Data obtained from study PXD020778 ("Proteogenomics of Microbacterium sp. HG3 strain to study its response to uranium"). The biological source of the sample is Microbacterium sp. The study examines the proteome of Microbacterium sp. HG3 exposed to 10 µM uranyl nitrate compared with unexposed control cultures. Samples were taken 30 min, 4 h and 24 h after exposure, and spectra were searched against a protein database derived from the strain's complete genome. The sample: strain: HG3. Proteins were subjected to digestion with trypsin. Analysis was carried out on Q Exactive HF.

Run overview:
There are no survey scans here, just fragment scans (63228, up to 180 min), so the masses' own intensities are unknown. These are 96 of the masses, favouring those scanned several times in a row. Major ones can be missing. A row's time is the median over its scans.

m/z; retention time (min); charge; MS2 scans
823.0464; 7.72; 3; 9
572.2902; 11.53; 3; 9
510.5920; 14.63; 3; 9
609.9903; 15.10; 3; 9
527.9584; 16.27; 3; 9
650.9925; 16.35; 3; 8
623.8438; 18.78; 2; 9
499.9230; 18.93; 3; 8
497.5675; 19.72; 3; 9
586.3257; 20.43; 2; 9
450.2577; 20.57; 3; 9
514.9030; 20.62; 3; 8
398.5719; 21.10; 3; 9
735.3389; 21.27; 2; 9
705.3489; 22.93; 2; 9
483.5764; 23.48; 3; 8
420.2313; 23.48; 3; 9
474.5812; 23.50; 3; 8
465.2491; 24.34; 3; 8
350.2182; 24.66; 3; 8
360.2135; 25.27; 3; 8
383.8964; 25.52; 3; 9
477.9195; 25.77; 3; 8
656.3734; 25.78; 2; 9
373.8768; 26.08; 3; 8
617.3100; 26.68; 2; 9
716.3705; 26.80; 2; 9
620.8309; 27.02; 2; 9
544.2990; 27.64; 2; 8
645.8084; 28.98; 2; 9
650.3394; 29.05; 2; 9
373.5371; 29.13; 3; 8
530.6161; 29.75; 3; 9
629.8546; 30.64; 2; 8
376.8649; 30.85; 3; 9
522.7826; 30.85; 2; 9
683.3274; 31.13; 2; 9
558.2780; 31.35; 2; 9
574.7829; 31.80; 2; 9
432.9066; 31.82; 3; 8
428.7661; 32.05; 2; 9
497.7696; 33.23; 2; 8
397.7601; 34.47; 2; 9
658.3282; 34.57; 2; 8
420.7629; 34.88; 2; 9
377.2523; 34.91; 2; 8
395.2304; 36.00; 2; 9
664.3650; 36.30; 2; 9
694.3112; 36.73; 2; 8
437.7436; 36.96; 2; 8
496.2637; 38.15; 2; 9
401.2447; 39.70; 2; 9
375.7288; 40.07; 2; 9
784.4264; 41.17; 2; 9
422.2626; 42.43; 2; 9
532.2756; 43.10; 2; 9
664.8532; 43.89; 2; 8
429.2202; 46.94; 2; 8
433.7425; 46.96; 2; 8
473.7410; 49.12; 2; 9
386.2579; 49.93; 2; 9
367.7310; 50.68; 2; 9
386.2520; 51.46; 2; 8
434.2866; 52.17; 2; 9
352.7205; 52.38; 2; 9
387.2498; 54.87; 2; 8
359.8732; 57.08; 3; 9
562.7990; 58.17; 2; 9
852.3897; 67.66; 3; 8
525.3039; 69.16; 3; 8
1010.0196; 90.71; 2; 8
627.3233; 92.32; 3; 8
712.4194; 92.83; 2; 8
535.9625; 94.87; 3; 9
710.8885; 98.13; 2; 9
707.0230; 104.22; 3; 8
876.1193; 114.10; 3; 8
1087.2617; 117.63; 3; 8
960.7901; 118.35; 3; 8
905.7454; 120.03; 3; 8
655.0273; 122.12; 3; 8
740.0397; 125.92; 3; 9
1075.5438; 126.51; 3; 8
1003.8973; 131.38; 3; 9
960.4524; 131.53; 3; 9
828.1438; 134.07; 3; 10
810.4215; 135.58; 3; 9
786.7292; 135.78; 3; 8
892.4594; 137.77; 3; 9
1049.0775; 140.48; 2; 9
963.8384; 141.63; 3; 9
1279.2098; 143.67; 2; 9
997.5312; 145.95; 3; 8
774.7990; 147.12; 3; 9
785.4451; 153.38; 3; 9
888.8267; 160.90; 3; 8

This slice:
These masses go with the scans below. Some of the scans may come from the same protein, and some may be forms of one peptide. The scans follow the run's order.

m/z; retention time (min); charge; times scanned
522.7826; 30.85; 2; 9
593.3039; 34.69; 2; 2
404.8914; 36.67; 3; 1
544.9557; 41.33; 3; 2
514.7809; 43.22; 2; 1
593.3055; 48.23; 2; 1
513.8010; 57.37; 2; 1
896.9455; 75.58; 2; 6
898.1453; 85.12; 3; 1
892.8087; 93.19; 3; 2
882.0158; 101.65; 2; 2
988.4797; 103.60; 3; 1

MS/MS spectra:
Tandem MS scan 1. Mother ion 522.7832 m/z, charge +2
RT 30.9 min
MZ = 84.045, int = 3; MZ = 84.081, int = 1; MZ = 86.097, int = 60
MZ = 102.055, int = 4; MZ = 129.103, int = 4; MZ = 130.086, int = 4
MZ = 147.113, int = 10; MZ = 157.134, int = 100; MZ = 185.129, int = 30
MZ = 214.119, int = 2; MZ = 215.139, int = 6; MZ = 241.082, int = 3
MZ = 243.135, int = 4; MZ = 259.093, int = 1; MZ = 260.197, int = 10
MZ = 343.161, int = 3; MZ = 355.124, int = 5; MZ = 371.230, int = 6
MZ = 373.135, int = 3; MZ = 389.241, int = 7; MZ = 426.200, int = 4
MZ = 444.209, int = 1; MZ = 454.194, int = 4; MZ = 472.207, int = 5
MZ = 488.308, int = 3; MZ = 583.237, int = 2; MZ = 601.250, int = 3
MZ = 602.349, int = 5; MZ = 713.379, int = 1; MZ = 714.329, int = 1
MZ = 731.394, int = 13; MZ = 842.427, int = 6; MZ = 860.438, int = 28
Best candidate: ALEENVELK, 99%
Explained peaks: {"imm E-H2O": 84.045, "imm K-NH3": 84.081, "imm L/I": 86.097, "imm E": 102.055, "y1-H2O": 129.103, "y1-NH3": 130.086, "y1": 147.113, "a2": 157.134, "b2": 185.129, "internal-NV": 214.119, "internal-LE-CO": 215.139, "internal-EE-H2O": 241.082, "internal-LE": 243.135, "internal-EE": 259.093, "y2": 260.197, "internal-ENV": 343.161, "internal-EEN-H2O": 355.124, "y3-H2O": 371.230, "internal-EEN": 373.135, "y3": 389.241, "internal-EENV": 472.207, "y4": 488.308, "y5": 602.349, "y6-H2O": 713.379, "y6": 731.394, "y7-H2O": 842.427, "y7": 860.438}

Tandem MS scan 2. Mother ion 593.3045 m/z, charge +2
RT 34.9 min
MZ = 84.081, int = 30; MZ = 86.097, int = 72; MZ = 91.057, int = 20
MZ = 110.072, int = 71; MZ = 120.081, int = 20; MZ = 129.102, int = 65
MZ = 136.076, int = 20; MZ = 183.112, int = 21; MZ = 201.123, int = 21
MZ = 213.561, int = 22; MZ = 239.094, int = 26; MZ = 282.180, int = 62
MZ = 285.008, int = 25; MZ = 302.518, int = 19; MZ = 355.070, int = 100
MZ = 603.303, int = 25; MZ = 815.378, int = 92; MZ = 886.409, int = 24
Best candidate: VTVAPDGGQWR, 90%
Explained peaks: {"b2-H2O": 183.112, "b2": 201.123, "b3-H2O": 282.180, "y5": 603.303, "y7": 815.378, "y8": 886.409}

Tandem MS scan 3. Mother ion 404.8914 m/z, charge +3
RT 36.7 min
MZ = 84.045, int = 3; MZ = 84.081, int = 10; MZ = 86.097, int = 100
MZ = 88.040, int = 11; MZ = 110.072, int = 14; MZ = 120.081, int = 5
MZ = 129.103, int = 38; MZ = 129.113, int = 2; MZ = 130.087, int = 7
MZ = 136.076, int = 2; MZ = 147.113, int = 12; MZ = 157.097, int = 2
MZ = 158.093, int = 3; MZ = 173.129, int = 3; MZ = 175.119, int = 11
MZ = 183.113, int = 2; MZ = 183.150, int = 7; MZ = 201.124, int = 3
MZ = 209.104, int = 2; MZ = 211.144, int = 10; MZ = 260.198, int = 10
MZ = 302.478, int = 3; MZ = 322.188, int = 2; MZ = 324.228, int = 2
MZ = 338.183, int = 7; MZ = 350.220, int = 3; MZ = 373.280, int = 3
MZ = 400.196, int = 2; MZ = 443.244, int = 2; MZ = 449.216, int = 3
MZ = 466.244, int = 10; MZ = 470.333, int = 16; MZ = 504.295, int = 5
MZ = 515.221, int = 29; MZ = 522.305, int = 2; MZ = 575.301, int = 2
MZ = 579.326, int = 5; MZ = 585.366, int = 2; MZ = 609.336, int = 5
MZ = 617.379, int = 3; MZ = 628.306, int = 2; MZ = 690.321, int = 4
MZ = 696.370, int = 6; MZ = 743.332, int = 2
Best candidate: GRDADIDPLLK, 99%
Explained peaks: {"imm K-NH3": 84.081, "imm L/I": 86.097, "imm D": 88.040, "y1-H2O": 129.103, "imm R": 129.113, "y1-NH3": 130.087, "y1": 147.113, "internal-PL-CO": 183.150, "internal-PL": 211.144, "y2": 260.198, "internal-PLL": 324.228, "y3": 373.280, "b4": 400.196, "y4": 470.333, "b5": 515.221, "y5": 585.366, "b6": 628.306, "b7": 743.332}
Likely interfering peptide: VLHATILQYR (3+, m/z 405.24): y1 175.119, y2 338.183, b3 350.220, y3 466.244, b5 522.305, y4 579.326

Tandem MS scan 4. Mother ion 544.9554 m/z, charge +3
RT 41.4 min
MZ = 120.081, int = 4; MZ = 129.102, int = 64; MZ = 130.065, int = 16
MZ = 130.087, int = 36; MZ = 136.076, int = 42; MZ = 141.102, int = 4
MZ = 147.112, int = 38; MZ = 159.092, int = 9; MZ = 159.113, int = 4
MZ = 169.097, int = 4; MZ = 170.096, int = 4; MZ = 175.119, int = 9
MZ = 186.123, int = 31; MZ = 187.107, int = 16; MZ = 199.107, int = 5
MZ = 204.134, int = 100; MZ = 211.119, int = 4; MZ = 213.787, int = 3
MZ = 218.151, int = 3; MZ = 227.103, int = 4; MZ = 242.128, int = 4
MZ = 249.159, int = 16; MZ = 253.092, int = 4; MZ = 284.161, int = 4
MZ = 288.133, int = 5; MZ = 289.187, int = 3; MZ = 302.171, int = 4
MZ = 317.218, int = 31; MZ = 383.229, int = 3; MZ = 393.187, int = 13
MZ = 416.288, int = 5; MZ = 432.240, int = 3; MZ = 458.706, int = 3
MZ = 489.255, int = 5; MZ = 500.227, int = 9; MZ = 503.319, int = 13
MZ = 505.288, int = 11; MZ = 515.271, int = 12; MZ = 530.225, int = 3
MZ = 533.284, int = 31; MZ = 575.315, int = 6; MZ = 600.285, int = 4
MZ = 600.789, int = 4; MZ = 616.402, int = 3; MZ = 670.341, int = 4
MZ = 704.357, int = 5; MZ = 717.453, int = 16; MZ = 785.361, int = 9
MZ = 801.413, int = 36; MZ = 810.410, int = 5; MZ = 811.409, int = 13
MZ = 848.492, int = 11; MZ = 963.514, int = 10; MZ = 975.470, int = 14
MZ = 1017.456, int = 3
Best candidate: RAFGTHDMTLSVIGK, 99%
Explained peaks: {"imm F": 120.081, "y1-H2O": 129.102, "y1-NH3": 130.087, "y1": 147.112, "y3 2+": 159.113, "y2-H2O": 186.123, "y2-NH3": 187.107, "y2": 204.134, "b2-NH3": 211.119, "internal-HD": 253.092, "internal-TLS-H2O": 284.161, "internal-TLS": 302.171, "y3": 317.218, "b7 2+": 393.187, "y4": 416.288, "b4": 432.240, "b8 2+": 458.706, "b9-H2O 2+": 500.227, "y5": 503.319, "a5": 505.288, "b5-H2O": 515.271, "b5": 533.284, "b11-H2O 2+": 600.285, "b11-H2O 2+ 13C": 600.789, "y6": 616.402, "b6": 670.341, "y7": 717.453, "b7": 785.361, "y8": 848.492, "y9": 963.514, "b9": 1017.456}

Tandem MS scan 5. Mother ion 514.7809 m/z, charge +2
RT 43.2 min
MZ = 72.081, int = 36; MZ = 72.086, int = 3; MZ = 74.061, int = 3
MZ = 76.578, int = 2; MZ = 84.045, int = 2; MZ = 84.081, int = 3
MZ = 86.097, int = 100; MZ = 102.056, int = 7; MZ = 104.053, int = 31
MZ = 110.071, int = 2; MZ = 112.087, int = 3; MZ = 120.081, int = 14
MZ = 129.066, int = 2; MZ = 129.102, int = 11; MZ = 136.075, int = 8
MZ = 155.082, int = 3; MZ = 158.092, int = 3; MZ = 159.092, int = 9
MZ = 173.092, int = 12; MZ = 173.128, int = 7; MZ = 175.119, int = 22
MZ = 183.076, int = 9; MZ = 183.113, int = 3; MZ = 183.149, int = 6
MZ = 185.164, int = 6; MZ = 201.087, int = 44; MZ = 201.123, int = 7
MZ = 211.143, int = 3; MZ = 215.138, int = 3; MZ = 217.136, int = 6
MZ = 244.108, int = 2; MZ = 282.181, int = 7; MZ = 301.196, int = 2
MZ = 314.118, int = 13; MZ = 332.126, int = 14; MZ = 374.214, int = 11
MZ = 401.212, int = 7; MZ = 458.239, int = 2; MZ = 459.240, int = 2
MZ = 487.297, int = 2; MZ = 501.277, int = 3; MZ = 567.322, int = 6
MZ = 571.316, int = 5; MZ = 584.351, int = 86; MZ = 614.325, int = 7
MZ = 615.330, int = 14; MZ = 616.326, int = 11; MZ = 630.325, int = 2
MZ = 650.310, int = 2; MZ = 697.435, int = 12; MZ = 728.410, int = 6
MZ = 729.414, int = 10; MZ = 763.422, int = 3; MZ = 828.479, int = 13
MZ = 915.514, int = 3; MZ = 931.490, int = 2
Best candidate: EAMLPIAQR, 99%
Explained peaks: {"imm E-H2O": 84.045, "imm L/I": 86.097, "a1": 102.056, "imm M": 104.053, "imm R-NH3": 112.087, "y1-NH3": 158.092, "a2": 173.092, "y1": 175.119, "b2-H2O": 183.076, "internal-LP-CO": 183.149, "b2": 201.087, "internal-LP": 211.143, "internal-PIA": 282.181, "b3-H2O": 314.118, "b3": 332.126, "y3": 374.214, "y4": 487.297, "y5-NH3": 567.322, "y5": 584.351, "y6": 697.435, "y7": 828.479}

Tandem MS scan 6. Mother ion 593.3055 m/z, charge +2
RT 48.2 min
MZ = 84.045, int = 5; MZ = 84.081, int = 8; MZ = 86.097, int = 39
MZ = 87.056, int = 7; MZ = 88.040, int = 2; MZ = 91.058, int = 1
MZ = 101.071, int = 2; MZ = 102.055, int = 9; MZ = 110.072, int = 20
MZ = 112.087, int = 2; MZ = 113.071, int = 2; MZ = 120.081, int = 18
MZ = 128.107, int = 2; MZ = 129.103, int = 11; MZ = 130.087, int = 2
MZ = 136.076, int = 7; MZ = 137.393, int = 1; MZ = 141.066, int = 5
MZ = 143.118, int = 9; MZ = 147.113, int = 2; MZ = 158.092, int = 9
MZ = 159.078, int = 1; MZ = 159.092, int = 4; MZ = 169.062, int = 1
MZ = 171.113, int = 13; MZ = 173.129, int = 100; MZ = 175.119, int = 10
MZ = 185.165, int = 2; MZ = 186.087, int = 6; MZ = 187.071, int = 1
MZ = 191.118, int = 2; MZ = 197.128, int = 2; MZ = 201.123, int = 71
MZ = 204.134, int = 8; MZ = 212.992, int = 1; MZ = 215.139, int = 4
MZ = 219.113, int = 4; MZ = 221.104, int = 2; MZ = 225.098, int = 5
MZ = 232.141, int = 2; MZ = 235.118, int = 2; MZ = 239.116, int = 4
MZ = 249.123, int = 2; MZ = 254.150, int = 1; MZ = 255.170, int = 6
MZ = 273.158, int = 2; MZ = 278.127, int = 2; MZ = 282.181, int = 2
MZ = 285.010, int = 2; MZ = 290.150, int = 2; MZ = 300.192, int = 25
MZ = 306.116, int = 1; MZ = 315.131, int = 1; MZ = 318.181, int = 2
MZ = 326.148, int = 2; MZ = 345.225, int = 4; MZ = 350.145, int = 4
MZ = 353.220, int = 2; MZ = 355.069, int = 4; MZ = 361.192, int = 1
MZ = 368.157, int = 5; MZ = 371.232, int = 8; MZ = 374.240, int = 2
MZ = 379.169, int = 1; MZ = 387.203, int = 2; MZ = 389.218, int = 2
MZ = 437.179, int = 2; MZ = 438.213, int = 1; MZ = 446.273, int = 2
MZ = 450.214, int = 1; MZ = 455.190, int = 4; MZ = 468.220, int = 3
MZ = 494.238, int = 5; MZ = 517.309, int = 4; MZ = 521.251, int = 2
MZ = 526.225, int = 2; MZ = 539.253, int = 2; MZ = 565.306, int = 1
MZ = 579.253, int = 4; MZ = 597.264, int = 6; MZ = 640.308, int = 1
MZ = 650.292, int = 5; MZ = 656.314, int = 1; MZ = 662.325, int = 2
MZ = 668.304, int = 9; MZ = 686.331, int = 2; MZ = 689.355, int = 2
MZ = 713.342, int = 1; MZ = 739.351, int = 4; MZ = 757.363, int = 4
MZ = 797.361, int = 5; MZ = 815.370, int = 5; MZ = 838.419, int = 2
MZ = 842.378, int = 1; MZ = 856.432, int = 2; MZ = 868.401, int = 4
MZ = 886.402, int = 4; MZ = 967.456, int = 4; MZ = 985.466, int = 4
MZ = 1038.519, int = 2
The same precursor as scan 2, but 13 min later. The peaks in common include scan 2's b2, y7 and y8.
Best candidate: VTVAPDGGQWR, 98%
Explained peaks: {"imm Q-NH3": 84.045, "imm D": 88.040, "imm Q": 101.071, "imm R-NH3": 112.087, "internal-VA-CO": 143.118, "y1-NH3": 158.092, "imm W": 159.092, "internal-VA": 171.113, "a2": 173.129, "y1": 175.119, "internal-GQ": 186.087, "b2": 201.123, "b3-H2O": 282.181, "b3": 300.192, "b4-H2O": 353.220, "y2": 361.192, "b4": 371.232, "b6-H2O": 565.306, "y7-H2O": 797.361, "y7": 815.370, "y8-H2O": 868.401, "y8": 886.402, "y9-H2O": 967.456, "y9": 985.466}

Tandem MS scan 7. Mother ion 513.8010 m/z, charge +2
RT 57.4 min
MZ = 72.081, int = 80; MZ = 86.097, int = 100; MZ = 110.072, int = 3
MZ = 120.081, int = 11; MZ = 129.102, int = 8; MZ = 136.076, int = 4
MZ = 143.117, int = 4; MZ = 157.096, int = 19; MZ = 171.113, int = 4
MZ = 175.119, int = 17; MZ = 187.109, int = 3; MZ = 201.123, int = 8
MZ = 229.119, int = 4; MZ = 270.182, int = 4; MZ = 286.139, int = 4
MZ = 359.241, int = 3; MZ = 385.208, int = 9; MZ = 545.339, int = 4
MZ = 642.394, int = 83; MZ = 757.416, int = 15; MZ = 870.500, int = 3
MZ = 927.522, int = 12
Best candidate: VGLDPSVLAR, 99%
Explained peaks: {"imm V": 72.081, "imm L/I": 86.097, "a2": 129.102, "internal-GL-CO": 143.117, "b2": 157.096, "internal-GL": 171.113, "y1": 175.119, "internal-SV": 187.109, "internal-LD-CO": 201.123, "internal-LD": 229.119, "b3": 270.182, "internal-GLD": 286.139, "y3": 359.241, "b4": 385.208, "y5": 545.339, "y6": 642.394, "y7": 757.416, "y8": 870.500, "y9": 927.522}

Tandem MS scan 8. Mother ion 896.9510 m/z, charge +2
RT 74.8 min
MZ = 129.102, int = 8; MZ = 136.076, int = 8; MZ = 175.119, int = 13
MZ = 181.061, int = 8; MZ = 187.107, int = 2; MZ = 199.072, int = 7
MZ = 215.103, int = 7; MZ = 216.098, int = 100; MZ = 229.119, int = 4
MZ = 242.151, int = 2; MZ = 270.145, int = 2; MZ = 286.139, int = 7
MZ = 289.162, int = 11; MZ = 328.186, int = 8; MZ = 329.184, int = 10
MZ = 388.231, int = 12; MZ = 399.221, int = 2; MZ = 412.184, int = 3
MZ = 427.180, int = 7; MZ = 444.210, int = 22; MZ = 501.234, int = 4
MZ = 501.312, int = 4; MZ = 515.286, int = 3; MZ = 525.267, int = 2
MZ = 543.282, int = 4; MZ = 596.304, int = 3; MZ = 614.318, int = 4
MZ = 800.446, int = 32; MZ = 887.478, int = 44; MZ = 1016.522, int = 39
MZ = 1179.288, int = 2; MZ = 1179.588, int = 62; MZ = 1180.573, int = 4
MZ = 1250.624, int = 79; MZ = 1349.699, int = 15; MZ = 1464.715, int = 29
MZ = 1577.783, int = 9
Best candidate: SQIDVAYESPMAIVNR, 99%
Explained peaks: {"imm Y": 136.076, "y1": 175.119, "internal-DV-CO": 187.107, "b2-NH3": 199.072, "internal-DV": 215.103, "b2": 216.098, "internal-ID": 229.119, "internal-QI": 242.151, "internal-DVA": 286.139, "y2": 289.162, "internal-IDV": 328.186, "b3": 329.184, "y3": 388.231, "b4-NH3": 427.180, "b4": 444.210, "y4": 501.312, "a5": 515.286, "b5-H2O": 525.267, "b5": 543.282, "b6-H2O": 596.304, "b6": 614.318, "y7": 800.446, "y8": 887.478, "y9": 1016.522, "y10": 1179.588, "y11": 1250.624, "y12": 1349.699, "y13": 1464.715}

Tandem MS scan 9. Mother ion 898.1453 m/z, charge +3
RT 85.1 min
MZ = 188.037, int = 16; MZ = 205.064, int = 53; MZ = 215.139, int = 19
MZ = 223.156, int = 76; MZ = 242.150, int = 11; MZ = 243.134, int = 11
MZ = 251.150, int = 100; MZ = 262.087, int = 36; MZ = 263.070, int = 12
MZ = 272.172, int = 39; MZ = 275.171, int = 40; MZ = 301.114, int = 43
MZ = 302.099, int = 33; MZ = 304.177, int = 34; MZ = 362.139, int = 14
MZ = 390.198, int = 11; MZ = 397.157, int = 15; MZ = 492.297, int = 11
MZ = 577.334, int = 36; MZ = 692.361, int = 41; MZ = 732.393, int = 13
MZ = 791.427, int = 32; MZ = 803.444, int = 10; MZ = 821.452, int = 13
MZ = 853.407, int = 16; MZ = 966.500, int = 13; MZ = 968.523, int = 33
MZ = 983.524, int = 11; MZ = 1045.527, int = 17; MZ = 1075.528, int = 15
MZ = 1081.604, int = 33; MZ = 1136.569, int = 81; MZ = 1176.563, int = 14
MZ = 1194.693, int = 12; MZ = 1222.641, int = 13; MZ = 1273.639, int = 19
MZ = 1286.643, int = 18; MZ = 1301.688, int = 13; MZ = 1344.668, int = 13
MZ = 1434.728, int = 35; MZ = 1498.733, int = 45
Best candidate: HLAGIETVFLLPDPSHAM[+15.9949]VSSSLVR, 90%
Explained peaks: {"a2": 223.156, "internal-LAG": 242.150, "b2": 251.150, "b3-H2O": 304.177, "b5": 492.297, "b8-H2O": 803.444, "b8": 821.452, "b9": 968.523, "b10": 1081.604, "b11": 1194.693, "y12": 1286.643, "y14-CH4SO": 1434.728, "y14": 1498.733}

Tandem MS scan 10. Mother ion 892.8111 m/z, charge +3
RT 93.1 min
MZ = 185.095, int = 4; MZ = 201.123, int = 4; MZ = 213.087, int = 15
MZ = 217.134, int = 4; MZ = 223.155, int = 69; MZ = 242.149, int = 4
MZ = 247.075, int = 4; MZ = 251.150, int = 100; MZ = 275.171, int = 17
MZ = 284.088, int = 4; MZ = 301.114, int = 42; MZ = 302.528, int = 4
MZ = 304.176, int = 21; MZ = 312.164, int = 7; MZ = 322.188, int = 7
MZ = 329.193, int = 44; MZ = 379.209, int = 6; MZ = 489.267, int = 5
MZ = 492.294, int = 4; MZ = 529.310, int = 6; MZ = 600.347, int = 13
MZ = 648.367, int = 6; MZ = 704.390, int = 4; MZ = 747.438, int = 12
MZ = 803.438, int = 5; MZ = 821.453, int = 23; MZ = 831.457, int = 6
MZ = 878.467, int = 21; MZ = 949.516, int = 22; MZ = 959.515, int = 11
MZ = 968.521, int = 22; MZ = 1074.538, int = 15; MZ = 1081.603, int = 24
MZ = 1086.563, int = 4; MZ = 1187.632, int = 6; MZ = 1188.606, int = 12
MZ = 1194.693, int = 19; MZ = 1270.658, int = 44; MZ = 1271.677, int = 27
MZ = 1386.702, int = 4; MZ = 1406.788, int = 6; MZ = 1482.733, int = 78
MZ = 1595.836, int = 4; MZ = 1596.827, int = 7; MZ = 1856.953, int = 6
Compared with scan 9, the neutral mass is about 16.00 Da lighter. Recurring here: that scan's b2, b5, b8, b9, b10 and b11. Shifted by that mass: scan 9's y12 to 1270.658, y14 to 1482.733.
Best candidate: HLAGIETVFLLPDPSHAMVSSSLVR, 99%
Explained peaks: {"internal-TV": 201.123, "internal-PD": 213.087, "a2": 223.155, "internal-LAG": 242.149, "b2": 251.150, "b3-H2O": 304.176, "b3": 322.188, "b4": 379.209, "b5": 492.294, "y6": 648.367, "y7": 747.438, "b8-H2O": 803.438, "b8": 821.453, "y9": 949.516, "b9": 968.521, "b10": 1081.603, "y10": 1086.563, "b11": 1194.693, "y12": 1270.658, "y14": 1482.733, "y15": 1595.836, "y15 13C": 1596.827}
Likely interfering peptide: NGEVDMVETGSQELIDQVKDVDGAK (3+, m/z 892.76): y3 275.171, b3 301.114, y5 489.267, y8 831.457, y9 959.515, y10 1074.538, y11 1187.632

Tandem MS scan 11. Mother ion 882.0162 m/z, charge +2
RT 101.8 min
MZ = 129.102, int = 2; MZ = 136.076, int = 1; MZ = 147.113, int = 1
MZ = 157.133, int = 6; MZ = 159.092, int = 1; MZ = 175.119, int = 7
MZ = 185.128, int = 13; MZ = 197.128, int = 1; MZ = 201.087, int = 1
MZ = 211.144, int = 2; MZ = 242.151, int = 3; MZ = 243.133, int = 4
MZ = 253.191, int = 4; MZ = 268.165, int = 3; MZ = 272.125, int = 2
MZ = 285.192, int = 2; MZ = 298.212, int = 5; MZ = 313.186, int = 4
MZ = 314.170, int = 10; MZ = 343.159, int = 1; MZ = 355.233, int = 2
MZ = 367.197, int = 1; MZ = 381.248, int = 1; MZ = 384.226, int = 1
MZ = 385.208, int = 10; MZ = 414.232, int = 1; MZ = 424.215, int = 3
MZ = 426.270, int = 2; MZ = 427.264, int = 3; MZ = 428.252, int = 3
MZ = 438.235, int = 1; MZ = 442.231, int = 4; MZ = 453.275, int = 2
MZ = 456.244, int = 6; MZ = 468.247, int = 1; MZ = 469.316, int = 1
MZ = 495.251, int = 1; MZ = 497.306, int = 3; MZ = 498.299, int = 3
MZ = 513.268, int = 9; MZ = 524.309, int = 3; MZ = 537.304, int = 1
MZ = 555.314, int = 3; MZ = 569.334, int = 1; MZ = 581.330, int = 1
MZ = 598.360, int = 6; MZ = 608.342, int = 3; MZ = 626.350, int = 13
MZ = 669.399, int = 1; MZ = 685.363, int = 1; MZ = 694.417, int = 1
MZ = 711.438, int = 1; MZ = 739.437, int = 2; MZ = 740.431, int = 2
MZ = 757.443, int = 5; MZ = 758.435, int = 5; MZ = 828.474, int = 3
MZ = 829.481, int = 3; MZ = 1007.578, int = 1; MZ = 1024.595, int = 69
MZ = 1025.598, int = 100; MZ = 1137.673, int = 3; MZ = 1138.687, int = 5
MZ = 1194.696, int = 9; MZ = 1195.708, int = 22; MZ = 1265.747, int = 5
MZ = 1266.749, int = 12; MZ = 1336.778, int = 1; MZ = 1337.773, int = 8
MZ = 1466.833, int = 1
Best candidate: IALEAAGIPVAPWVTVR, 99%
Explained peaks: {"a2": 157.133, "imm W": 159.092, "y1": 175.119, "b2": 185.128, "internal-AGI": 242.151, "internal-GIP": 268.165, "internal-EAA": 272.125, "b3": 298.212, "internal-AAGI": 313.186, "internal-ALE": 314.170, "internal-IPVA": 381.248, "internal-ALEA": 385.208, "b5": 498.299, "b6": 569.334, "a7": 598.360, "b7-H2O": 608.342, "b7": 626.350, "a8": 711.438, "b8": 739.437, "y6": 757.443, "y7": 828.474, "y9-NH3": 1007.578, "y9": 1024.595, "y10": 1137.673, "y11": 1194.696, "y12": 1265.747, "y13": 1336.778}

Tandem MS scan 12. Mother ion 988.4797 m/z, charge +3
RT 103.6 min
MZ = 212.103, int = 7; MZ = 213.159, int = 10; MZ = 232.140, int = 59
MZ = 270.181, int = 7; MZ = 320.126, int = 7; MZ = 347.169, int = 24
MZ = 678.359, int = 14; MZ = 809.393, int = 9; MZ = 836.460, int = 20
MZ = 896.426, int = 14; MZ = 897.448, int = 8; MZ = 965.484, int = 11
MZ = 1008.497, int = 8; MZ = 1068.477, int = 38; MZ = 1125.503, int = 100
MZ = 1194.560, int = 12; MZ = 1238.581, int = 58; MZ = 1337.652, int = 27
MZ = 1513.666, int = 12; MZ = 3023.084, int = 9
Best candidate: ASAVAHSLVEDGGFDGLVIGGDSMFALDGR, 90%
Explained peaks: {"b3-H2O": 212.103, "internal-LV": 213.159, "y2": 232.140, "internal-GLV": 270.181, "internal-GFD": 320.126, "y3": 347.169, "y6": 678.359, "y7": 809.393, "b9": 836.460, "y8": 896.426, "y10": 1068.477, "y11": 1125.503, "b13": 1194.560, "y12": 1238.581, "y13": 1337.652, "b16": 1513.666}

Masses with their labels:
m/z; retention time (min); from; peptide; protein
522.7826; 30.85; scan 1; ALEENVELK; DivIVA domain-containing protein (A0ACD4B9V8)
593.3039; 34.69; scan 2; VTVAPDGGQWR; -
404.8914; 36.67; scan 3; GRDADIDPLLK; -
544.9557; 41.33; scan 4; RAFGTHDMTLSVIGK; -
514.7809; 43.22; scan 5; EAMLPIAQR; coaD
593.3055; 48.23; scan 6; VTVAPDGGQWR; -
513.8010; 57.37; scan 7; VGLDPSVLAR; -
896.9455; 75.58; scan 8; SQIDVAYESPMAIVNR; coaD
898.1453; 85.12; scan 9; HLAGIETVFLLPDPSHAM[+15.9949]VSSSLVR; coaD
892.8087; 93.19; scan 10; HLAGIETVFLLPDPSHAMVSSSLVR; coaD
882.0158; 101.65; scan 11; IALEAAGIPVAPWVTVR; -
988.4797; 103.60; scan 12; ASAVAHSLVEDGGFDGLVIGGDSMFALDGR; -

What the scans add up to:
- Scans 5, 8, 9 and 10: 3 peptides of Pantetheine-phosphate adenylyltransferase (coaD, A0ACD4B1J3, Microbacterium maritypicum). These scans cover residues 44-52 and 97-137 of its 165 residues.